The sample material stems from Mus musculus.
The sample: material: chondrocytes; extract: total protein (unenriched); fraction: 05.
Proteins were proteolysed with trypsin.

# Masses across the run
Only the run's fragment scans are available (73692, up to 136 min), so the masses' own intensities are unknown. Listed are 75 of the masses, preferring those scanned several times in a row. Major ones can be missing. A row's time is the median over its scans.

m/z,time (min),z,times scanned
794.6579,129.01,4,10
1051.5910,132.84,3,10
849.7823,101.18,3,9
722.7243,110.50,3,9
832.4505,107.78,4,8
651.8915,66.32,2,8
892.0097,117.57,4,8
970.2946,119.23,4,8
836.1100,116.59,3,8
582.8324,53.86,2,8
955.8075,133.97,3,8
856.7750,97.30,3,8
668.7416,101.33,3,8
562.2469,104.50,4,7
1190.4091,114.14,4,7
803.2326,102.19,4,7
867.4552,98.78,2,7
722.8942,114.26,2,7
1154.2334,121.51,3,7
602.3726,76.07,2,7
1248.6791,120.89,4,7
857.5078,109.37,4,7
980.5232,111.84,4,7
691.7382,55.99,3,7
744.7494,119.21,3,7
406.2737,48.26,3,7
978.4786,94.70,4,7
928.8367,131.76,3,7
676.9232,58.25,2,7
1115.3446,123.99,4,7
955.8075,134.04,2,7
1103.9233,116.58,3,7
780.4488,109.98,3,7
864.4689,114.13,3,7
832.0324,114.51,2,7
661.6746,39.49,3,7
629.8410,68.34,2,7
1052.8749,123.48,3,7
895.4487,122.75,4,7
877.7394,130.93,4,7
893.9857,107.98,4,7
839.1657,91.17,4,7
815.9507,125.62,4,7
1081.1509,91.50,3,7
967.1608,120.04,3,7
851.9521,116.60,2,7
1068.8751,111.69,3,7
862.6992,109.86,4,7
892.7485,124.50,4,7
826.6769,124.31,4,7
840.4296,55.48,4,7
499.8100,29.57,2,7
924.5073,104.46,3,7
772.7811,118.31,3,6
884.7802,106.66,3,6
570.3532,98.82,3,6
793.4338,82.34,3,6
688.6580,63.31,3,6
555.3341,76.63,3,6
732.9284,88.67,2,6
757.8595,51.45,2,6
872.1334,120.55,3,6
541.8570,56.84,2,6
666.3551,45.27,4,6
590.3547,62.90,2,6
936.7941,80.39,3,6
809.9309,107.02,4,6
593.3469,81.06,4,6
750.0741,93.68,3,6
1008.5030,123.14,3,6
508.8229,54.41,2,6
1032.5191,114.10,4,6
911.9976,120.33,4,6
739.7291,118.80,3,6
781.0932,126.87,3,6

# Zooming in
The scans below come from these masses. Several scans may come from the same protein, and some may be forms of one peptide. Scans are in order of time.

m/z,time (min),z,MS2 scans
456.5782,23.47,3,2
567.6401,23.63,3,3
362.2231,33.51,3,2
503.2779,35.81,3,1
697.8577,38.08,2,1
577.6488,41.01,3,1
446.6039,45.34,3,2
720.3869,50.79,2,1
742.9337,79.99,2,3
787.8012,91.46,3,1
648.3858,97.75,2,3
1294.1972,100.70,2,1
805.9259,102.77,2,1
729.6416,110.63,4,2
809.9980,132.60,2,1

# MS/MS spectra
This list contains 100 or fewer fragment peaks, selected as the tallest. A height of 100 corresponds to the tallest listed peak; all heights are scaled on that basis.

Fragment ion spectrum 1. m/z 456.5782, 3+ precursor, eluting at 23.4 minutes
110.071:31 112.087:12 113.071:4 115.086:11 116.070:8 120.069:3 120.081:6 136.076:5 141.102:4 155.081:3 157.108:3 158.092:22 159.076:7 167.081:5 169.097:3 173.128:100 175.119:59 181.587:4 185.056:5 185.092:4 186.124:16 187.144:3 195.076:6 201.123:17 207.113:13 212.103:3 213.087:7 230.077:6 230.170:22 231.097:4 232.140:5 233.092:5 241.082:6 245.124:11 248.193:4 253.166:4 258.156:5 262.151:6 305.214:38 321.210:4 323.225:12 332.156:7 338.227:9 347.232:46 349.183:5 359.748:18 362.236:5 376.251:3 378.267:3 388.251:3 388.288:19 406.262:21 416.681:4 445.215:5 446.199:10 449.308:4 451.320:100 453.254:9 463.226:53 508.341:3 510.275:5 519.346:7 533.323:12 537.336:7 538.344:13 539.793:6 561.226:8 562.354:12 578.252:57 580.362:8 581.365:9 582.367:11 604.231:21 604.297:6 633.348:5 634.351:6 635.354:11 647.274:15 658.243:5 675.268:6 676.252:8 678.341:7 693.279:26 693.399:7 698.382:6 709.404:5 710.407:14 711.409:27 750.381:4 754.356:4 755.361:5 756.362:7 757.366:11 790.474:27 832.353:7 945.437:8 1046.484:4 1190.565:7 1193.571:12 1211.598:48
Peptide: [TMTpro]-TLRN[Deamidated]DNSSR (0.95)
From: Unconventional myosin-Ic (Myo1c, Q9WTI7) (or a close relative)
Peak annotations: 175.119: y1, 578.252: y5, 463.226: y4, 305.214: cleaved tag, 790.474: b4, 693.279: y6, 158.092: y1-NH3, 406.262: b1, 112.087: imm. R-NH3, 245.124: y2-NH3, 446.199: y4-NH3, 453.254: b5 2+, 338.227: b3 2+, 945.437: y8-NH3, 561.226: y5-NH3, 676.252: y6-NH3, 519.346: b2, 832.353: y7-NH3, 332.156: y3-NH3, 262.151: y2, 675.268: y6-H2O, 510.275: b6 2+, 445.215: y4-H2O, 349.183: y3, 416.681: y7-NH3 2+, 378.267: a1, 157.108: y1-H2O

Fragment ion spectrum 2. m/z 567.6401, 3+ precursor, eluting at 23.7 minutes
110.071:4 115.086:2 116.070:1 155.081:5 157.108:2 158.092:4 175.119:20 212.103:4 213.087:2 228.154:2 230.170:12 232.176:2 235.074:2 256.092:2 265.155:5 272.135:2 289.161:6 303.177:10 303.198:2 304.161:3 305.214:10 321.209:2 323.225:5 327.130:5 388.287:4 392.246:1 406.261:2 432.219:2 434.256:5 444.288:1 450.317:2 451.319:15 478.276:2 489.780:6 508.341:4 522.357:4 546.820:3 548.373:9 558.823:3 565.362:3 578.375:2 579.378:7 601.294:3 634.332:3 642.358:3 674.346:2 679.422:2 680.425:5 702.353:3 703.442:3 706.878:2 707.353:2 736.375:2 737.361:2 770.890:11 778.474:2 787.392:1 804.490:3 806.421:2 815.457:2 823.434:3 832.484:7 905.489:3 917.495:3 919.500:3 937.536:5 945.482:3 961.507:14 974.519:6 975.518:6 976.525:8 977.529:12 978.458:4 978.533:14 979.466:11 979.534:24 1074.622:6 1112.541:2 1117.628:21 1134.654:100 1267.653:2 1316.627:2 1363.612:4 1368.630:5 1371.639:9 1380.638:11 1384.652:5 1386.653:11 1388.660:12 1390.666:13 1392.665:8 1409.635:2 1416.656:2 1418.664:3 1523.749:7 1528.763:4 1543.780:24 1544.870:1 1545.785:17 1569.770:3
Peptide: [TMTpro]-ESSENK[TMTpro]ENR (0.90)
From: Ubiquitin-associated protein 2 (Ubap2, Q91VX2)
Peak annotations: 175.119: y1, 305.214: cleaved tag, 289.161: y2, 434.256: b1, 158.092: y1-NH3, 642.358: b6 2+, 634.332: y8 2+, 272.135: y2-NH3, 1267.653: y8, 157.108: y1-H2O, 406.261: a1, 706.878: b7 2+, 737.361: b4

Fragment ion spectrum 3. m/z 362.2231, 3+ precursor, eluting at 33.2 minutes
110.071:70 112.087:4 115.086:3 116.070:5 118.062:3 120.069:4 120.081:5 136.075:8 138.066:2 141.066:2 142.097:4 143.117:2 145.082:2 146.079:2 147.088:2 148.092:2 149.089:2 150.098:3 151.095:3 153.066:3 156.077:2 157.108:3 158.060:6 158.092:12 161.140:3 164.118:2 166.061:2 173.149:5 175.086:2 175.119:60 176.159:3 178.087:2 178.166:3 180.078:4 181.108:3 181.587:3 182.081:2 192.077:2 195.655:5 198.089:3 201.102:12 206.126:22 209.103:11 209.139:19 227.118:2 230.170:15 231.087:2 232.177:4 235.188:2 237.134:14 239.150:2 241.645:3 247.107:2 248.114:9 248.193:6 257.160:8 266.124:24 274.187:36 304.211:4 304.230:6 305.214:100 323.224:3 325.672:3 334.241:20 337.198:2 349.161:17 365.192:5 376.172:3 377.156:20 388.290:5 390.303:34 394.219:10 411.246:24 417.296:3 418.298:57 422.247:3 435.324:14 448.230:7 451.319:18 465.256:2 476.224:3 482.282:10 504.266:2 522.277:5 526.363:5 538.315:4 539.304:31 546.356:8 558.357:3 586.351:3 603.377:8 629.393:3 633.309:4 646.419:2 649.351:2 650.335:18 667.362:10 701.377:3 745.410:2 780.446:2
Peptide: [TMTpro]-LQGAHVR (0.99)
From: Histidine--tRNA ligase, cytoplasmic (Hars1, Q61035)
Peak annotations: 305.214: cleaved tag, 110.071: imm. H, 175.119: y1, 418.298: b1, 274.187: y2, 390.303: a1, 539.304: y5, 266.124: GAH internal, 411.246: y3, 206.126: y3 2+, 209.139: HV-CO internal, 650.335: y6-NH3, 237.134: HV internal, 158.092: y1-NH3, 209.103: AH internal, 394.219: y3-NH3, 667.362: y6, 482.282: y4, 603.377: b3, 257.160: y2-NH3, 546.356: b2, 522.277: y5-NH3, 365.192: GAHV internal, 112.087: imm. R-NH3, 325.672: y6-NH3 2+, 586.351: b3-NH3, 181.108: AH-CO internal, 157.108: y1-H2O, 241.645: y4 2+, 465.256: y4-NH3

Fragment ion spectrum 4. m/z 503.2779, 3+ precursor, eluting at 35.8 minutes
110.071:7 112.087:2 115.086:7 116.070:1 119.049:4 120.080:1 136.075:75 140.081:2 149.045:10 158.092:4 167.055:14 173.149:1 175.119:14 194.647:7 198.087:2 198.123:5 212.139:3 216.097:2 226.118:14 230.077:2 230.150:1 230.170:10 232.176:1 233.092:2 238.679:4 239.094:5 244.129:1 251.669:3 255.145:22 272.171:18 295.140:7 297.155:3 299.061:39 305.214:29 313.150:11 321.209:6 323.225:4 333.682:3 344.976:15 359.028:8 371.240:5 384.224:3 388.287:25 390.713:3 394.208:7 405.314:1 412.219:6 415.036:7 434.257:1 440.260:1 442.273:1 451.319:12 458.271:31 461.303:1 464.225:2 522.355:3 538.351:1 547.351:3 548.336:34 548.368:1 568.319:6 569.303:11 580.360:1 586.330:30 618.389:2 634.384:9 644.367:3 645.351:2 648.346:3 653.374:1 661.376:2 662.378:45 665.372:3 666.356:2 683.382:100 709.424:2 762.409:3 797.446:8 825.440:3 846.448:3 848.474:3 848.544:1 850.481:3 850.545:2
Peptide: K[TMTpro]DNYPQSVPR (0.80) / [TMTpro]-KDNYPQSVPR (0.15)
From: Unconventional myosin-Ic (Myo1c, Q9WTI7)
Peak annotations, taking the likeliest candidate: 683.382: y6, 136.075: imm. Y, 662.378: b3, 548.336: b2, 458.271: y4, 586.330: y5, 305.214: cleaved tag, 255.145: y2-NH3, 272.171: y2, 175.119: y1, 226.118: PQ internal, 313.150: PQS internal, 634.384: a3, 797.446: a4, 295.140: PQS-H2O internal, 412.219: PQSV internal, 568.319: y5-H2O, 371.240: y3, 198.123: PQ-CO internal, 158.092: y1-NH3, 644.367: b3-H2O, 333.682: y6-NH3 2+, 825.440: b4, 665.372: y6-H2O, 846.448: y7, 230.077: DN internal, 666.356: y6-NH3, 198.087: QS-H2O internal, 112.087: imm. R-NH3, 216.097: QS internal, 645.351: b3-NH3, 405.314: a1, 440.260: y4-H2O

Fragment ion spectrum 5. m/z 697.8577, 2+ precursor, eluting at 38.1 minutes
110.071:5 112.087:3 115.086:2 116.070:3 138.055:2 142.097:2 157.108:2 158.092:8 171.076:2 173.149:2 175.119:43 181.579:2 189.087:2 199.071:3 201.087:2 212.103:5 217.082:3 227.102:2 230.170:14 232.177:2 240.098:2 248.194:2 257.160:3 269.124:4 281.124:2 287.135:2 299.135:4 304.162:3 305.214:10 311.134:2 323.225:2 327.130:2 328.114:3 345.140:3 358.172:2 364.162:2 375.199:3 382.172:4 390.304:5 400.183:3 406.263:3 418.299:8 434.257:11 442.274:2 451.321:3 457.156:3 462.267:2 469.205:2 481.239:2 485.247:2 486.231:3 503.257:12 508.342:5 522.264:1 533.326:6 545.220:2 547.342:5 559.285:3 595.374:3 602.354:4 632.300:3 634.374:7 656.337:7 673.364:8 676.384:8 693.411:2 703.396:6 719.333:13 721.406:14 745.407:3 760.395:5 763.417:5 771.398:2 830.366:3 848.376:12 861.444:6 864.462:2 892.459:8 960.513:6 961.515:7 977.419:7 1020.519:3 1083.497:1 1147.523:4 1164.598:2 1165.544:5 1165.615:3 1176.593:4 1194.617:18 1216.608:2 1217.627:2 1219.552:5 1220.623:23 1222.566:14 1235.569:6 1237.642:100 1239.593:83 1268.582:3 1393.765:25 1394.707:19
Peptide: [TMTpro]-IEESEQAER (0.75)
Peak annotations: 175.119: y1, 1394.707: prec, 719.333: y6, 503.257: y4, 848.376: y7, 305.214: cleaved tag, 676.384: b3, 892.459: b5, 418.299: b1, 158.092: y1-NH3, 977.419: y8, 763.417: b4, 390.304: a1, 547.342: b2, 375.199: y3, 112.087: imm. R-NH3, 304.162: y2, 1020.519: b6, 345.140: SEQ internal, 632.300: y5, 486.231: y4-NH3, 830.366: y7-H2O, 745.407: b4-H2O, 358.172: y3-NH3, 485.247: y4-H2O, 327.130: SEQ-H2O internal, 287.135: y2-NH3, 864.462: a5, 157.108: y1-H2O

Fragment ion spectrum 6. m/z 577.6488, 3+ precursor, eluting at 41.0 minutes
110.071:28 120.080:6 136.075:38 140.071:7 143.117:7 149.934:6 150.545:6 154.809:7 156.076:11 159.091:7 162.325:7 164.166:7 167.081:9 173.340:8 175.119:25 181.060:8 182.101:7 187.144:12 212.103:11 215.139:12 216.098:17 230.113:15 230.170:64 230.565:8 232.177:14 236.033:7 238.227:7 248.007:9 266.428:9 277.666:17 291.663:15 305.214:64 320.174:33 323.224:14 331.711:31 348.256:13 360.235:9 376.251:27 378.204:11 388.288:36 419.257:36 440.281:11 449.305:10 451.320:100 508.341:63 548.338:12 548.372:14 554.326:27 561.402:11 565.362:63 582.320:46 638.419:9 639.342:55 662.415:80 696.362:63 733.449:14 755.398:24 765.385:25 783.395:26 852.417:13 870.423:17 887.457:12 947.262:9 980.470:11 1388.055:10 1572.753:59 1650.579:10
Peptide: [TMTpro]-GGYGGSSQAPNK[TMTpro] (0.99)
From: Ubiquitin-associated protein 2 (Ubap2, Q91VX2)
Peak annotations: 451.320: y1, 662.415: y3, 305.214: cleaved tag, 565.362: y2, 696.362: b5, 639.342: b4, 582.320: b3, 136.075: imm. Y, 419.257: b2, 331.711: y3 2+, 554.326: a3, 783.395: b6, 765.385: b6-H2O, 755.398: a6, 216.098: SQ internal, 870.423: b7, 733.449: y4, 852.417: b7-H2O, 548.338: y2-NH3, 212.103: PN internal, 980.470: b8-H2O

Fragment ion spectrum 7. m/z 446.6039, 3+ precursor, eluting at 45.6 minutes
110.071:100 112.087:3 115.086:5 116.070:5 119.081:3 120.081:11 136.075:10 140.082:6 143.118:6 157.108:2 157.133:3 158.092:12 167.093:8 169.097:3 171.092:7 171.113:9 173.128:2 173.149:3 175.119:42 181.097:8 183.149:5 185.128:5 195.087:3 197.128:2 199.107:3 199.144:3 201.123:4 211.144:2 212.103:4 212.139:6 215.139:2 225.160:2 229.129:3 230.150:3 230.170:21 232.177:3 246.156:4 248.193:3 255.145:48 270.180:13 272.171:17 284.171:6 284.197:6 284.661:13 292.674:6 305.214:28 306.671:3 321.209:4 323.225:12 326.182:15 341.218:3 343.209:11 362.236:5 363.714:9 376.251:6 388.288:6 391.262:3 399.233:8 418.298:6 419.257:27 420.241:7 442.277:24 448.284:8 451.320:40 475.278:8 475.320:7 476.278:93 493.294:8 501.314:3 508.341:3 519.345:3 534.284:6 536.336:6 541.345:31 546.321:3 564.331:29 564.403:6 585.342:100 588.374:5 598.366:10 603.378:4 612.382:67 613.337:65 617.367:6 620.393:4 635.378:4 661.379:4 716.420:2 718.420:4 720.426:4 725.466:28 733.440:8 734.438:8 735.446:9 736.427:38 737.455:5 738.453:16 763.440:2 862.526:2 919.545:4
Peptide: [TMTpro]-NGHLAVVAPR (0.99)
From: Unconventional myosin-Ic (Myo1c, Q9WTI7)
Peak annotations: 585.342: a3, 110.071: imm. H, 476.278: b2, 612.382: y6, 613.337: b3, 255.145: y2-NH3, 175.119: y1, 541.345: y5, 725.466: y7, 305.214: cleaved tag, 419.257: b1, 442.277: y4, 272.171: y2, 326.182: y3-NH3, 270.180: AVV internal, 158.092: y1-NH3, 343.209: y3, 171.113: AV internal, 363.714: b4 2+, 399.233: b5 2+, 448.284: a2, 167.093: GH-CO internal, 143.118: AV-CO internal, 284.197: LAV internal, 185.128: LA internal, 919.545: y9, 195.087: GH internal, 112.087: imm. R-NH3, 169.097: AP internal, 199.144: VV internal, 341.218: AVVA internal, 157.133: LA-CO internal, 391.262: a1, 157.108: y1-H2O, 862.526: y8

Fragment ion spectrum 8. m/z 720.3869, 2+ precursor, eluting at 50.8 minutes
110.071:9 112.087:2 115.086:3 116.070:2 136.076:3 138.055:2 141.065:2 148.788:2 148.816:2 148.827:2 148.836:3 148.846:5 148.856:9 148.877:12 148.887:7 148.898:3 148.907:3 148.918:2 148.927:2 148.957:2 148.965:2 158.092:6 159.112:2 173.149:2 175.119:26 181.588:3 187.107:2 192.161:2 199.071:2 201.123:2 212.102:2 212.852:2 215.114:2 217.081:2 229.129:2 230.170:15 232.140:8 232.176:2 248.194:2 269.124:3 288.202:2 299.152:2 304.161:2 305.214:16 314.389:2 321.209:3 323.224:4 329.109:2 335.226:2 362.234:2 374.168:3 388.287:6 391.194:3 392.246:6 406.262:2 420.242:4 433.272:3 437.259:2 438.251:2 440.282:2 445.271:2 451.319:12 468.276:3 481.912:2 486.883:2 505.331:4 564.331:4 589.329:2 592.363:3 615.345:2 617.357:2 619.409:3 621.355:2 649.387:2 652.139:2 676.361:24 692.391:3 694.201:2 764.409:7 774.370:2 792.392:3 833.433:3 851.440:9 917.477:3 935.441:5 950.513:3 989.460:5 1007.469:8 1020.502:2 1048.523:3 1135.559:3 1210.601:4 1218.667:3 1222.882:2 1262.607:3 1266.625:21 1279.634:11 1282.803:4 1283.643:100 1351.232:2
Peptide: [TMTpro]-SISGDSVVSER (0.99)
From: Glutamine and serine-rich protein 1 (Qser1, A0A338P6K9)
Peak annotations: 175.119: y1, 676.361: y6, 305.214: cleaved tag, 851.440: b6, 764.409: b5, 158.092: y1-NH3, 392.246: b1, 935.441: y9, 505.331: b2, 833.433: b6-H2O, 374.168: y3-NH3, 391.194: y3, 950.513: b7, 1048.523: y10, 592.363: b3, 774.370: y7-NH3, 304.161: y2, 589.329: y5, 649.387: b4, 112.087: imm. R-NH3

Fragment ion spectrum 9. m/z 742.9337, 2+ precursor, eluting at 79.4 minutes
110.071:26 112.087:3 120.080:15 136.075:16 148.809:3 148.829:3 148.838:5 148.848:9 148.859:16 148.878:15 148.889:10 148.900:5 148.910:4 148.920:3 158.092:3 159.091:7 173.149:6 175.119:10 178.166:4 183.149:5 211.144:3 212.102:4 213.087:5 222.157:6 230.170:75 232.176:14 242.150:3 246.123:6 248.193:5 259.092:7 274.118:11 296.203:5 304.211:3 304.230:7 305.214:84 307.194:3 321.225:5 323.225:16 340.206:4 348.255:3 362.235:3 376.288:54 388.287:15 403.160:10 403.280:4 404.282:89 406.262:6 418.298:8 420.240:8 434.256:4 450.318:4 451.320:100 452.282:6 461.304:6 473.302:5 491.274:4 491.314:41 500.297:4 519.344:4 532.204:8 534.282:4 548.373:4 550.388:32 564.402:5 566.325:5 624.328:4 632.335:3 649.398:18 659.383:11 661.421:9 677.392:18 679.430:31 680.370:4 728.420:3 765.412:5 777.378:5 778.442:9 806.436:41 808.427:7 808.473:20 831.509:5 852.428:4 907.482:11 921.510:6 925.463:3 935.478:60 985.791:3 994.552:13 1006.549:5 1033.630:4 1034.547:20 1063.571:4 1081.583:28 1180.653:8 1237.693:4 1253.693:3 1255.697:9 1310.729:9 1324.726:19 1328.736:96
Peptide: [TMTpro]-VSWEEVK[TMTpro] (0.99)
From: Histidine--tRNA ligase, cytoplasmic (Hars1, Q61035)
Peak annotations: 451.320: y1, 404.282: b1, 305.214: cleaved tag, 935.478: b5, 376.288: a1, 806.436: b4, 491.314: b2, 550.388: y2, 679.430: y3, 1081.583: y6, 1034.547: b6, 808.473: y4, 677.392: b3, 649.398: a3, 994.552: y5, 274.118: SW internal, 907.482: a5, 659.383: b3-H2O, 403.160: SWE internal, 778.442: a4, 661.421: y3-H2O, 532.204: SWEE internal, 159.091: imm. W, 259.092: EE internal, 246.123: SW-CO internal, 473.302: b2-H2O, 1006.549: a6, 1063.571: y6-H2O

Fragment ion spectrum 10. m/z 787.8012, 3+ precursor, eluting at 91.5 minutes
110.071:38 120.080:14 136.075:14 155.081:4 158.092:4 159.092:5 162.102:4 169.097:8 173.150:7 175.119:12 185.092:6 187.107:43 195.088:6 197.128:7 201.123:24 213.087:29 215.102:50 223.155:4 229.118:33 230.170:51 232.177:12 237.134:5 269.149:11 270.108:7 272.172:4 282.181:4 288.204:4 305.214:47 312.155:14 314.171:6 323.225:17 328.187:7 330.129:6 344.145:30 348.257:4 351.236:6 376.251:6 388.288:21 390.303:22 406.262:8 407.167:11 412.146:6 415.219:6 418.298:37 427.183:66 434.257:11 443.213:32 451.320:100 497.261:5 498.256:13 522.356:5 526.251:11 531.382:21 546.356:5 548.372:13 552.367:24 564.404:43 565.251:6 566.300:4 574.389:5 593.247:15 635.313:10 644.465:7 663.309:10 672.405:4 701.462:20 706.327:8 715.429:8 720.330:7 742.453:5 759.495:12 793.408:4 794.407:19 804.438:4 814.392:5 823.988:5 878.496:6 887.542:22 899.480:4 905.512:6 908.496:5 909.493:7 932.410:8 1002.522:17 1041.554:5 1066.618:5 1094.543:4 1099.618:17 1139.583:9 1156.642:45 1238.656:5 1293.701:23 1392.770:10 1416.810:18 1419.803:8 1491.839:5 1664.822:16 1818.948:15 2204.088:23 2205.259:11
Peptide: [TMTpro]-IIIDK[TMTpro]EYYYTK[TMTpro] (0.99)
From: COP9 signalosome complex subunit 6 (Cops6, O88545)
Peak annotations: 451.320: y1, 305.214: cleaved tag, 418.298: b1, 552.367: y2, 390.303: a1, 531.382: b2, 136.075: imm. Y, 759.495: b4, 715.429: y3, 644.465: b3, 905.512: b9 2+, 878.496: y4, 1041.554: y5, 823.988: b8 2+, 742.453: b7 2+

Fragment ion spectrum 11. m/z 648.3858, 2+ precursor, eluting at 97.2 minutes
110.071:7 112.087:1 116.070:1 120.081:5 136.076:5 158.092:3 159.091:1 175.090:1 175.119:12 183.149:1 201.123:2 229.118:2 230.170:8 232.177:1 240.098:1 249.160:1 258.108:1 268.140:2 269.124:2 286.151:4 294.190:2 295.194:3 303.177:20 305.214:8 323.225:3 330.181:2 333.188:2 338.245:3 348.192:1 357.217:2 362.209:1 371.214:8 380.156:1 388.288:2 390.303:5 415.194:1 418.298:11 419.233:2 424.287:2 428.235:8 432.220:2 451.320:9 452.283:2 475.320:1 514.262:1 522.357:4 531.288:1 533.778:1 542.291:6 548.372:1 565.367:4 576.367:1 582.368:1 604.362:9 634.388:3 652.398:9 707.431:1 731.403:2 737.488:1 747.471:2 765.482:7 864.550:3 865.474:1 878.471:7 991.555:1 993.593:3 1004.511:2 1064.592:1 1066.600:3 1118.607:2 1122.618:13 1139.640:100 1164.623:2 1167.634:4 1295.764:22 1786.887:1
Peptide: [TMTpro]-IFSIVEQR (0.99)
From: Histidine--tRNA ligase, cytoplasmic (Hars1, Q61035)
Peak annotations: 1295.764: prec, 303.177: y2, 175.119: y1, 418.298: b1, 652.398: b3, 305.214: cleaved tag, 765.482: b4, 878.471: y7, 390.303: a1, 120.081: imm. F, 286.151: y2-NH3, 565.367: b2, 864.550: b5, 993.593: b6, 158.092: y1-NH3, 634.388: b3-H2O, 747.471: b4-H2O, 731.403: y6, 330.181: FSI-H2O internal, 432.220: y3, 737.488: a4, 348.192: FSI internal, 531.288: y4, 415.194: y3-NH3, 112.087: imm. R-NH3, 514.262: y4-NH3

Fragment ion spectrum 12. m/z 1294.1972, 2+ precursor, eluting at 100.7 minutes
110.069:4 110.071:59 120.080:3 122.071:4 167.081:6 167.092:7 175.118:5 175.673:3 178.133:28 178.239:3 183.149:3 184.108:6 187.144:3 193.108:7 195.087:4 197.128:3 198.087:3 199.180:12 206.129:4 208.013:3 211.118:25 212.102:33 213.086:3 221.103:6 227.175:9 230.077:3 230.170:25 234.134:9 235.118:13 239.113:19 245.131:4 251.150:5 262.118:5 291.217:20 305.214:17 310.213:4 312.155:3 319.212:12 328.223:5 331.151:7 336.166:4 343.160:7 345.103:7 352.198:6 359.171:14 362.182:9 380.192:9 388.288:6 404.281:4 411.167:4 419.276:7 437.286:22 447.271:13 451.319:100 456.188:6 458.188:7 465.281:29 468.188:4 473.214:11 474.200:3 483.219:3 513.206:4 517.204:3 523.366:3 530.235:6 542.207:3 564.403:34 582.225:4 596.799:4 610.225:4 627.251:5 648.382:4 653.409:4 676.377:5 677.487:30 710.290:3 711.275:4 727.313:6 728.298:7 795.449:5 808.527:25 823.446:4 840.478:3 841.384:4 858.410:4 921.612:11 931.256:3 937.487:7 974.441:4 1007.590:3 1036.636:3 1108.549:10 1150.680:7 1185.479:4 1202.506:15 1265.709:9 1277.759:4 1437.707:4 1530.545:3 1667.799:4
Peptide: none found

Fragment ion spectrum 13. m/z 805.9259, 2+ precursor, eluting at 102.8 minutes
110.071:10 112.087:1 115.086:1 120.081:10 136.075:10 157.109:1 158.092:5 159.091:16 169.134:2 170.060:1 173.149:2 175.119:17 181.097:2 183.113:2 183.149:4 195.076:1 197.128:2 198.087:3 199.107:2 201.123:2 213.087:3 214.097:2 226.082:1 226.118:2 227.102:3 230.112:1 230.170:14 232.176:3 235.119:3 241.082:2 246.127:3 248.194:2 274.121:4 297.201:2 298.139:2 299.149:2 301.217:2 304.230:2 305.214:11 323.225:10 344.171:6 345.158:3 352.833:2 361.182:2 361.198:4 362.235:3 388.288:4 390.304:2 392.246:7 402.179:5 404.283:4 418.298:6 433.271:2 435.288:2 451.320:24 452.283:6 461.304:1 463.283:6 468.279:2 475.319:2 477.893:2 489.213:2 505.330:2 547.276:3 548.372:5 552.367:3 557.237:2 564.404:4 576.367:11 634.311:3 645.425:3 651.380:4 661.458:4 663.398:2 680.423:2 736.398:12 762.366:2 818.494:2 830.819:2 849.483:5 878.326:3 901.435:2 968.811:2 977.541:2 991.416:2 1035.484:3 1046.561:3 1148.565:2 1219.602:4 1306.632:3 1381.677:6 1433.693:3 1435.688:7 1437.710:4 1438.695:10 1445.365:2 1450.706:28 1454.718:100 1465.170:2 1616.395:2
Peptide: [TMTpro]-SAIC[Carbamidomethyl]IQSWWR (0.99)
From: Unconventional myosin-Ic (Myo1c, Q9WTI7)
Peak annotations: 175.119: y1, 159.091: imm. W, 736.398: b4, 305.214: cleaved tag, 576.367: b3, 392.246: b1, 344.171: y2-NH3, 463.283: b2, 402.179: C[Carbamidomethyl]IQ internal, 548.372: a3, 158.092: y1-NH3, 849.483: b5, 1219.602: y9, 361.198: y2, 1035.484: y7, 1046.561: b7-H2O, 547.276: y3, 634.311: y4, 345.158: AIC[Carbamidomethyl] internal, 762.366: y5, 977.541: b6, 1148.565: y8, 489.213: C[Carbamidomethyl]IQS internal, 435.288: a2, 157.109: y1-H2O, 112.087: imm. R-NH3

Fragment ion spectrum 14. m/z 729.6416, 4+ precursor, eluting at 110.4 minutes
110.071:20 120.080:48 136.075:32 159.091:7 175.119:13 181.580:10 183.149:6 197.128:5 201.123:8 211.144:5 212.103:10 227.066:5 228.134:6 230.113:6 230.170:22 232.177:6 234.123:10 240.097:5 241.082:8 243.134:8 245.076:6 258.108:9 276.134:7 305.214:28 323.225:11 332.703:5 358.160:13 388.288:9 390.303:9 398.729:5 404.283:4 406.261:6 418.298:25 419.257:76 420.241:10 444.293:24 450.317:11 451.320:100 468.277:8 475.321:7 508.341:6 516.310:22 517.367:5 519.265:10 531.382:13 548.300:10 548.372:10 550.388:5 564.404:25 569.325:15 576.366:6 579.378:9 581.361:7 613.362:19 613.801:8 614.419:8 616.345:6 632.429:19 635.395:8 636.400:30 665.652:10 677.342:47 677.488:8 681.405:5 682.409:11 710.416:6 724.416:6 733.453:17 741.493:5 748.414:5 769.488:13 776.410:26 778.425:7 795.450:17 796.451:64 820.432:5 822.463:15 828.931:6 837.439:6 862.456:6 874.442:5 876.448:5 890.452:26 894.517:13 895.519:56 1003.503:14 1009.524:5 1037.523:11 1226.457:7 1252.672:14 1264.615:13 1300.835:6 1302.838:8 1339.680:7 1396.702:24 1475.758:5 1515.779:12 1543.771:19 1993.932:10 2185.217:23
Peptide: unknown
Part of the spectrum fits: [TMTpro]-YTLNVLEDLGEGQK[TMTpro] (3+), giving 451.320: y1, 569.325: b2, 579.378: y2, 636.400: y3, 682.409: b3, 796.451: b4, 822.463: y5, 895.519: b5, 1252.672: b8

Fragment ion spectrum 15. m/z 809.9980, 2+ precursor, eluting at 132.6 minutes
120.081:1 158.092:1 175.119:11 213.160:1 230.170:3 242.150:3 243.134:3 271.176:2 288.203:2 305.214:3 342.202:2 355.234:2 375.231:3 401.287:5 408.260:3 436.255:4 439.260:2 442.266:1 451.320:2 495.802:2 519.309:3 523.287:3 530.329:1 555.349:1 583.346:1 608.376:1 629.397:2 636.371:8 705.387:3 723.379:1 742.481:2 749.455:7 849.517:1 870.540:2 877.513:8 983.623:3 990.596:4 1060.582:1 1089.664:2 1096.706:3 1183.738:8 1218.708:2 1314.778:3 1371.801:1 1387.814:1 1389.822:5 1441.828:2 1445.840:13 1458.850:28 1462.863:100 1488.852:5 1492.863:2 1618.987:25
Peptide: [TMTpro]-MSLLQLVEILR (0.99)
From: Unconventional myosin-Ic (Myo1c, Q9WTI7)
Peak annotations: 1618.987: prec, 175.119: y1, 877.513: b5, 636.371: b3, 1183.738: y10, 749.455: b4, 401.287: y3, 436.255: b1, 990.596: b6, 523.287: b2, 305.214: cleaved tag, 1096.706: y9, 983.623: y8, 408.260: a1, 1218.708: b8, 870.540: y7, 742.481: y6, 288.203: y2, 271.176: y2-NH3, 1089.664: b7, 355.234: LLQ internal, 629.397: y5, 342.202: LVE internal, 608.376: a3, 158.092: y1-NH3, 530.329: y4, 442.266: SLLQ internal, 849.517: a5

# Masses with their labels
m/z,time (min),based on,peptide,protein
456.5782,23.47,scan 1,[TMTpro]-TLRN[Deamidated]DNSSR,Myo1c (or a close relative)
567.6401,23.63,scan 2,[TMTpro]-ESSENK[TMTpro]ENR,Ubap2
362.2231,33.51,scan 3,[TMTpro]-LQGAHVR,Hars1
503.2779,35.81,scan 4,K[TMTpro]DNYPQSVPR (site uncertain),Myo1c
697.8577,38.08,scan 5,[TMTpro]-IEESEQAER (uncertain),-
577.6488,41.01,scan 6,[TMTpro]-GGYGGSSQAPNK[TMTpro],Ubap2
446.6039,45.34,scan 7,[TMTpro]-NGHLAVVAPR,Myo1c
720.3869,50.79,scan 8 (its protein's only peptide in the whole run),[TMTpro]-SISGDSVVSER,Qser1 (rests on one peptide)
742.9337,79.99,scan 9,[TMTpro]-VSWEEVK[TMTpro],Hars1
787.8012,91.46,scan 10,[TMTpro]-IIIDK[TMTpro]EYYYTK[TMTpro],Cops6
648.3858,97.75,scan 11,[TMTpro]-IFSIVEQR,Hars1
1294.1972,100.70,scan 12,unassigned,-
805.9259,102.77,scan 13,[TMTpro]-SAIC[Carbamidomethyl]IQSWWR,Myo1c
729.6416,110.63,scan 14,unassigned,-
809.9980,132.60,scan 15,[TMTpro]-MSLLQLVEILR,Myo1c

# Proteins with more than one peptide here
- Scans 1, 4, 7, 13 and 15: 5 peptides of Unconventional myosin-Ic (Myo1c, Q9WTI7). These scans cover residues 189-197, 606-616, 760-769, 885-894 and 1050-1059 of its 1063 residues. 1 of the peptides could also come from a close relative.
- Scans 2 and 6: 2 peptides of Ubiquitin-associated protein 2 (Ubap2, Q91VX2). These scans cover residues 112-120 and 996-1007 of its 1132 residues.
- Scans 3, 9 and 11: 3 peptides of Histidine--tRNA ligase, cytoplasmic (Hars1, Q61035). These scans cover residues 13-19, 244-250 and 389-396 of its 509 residues.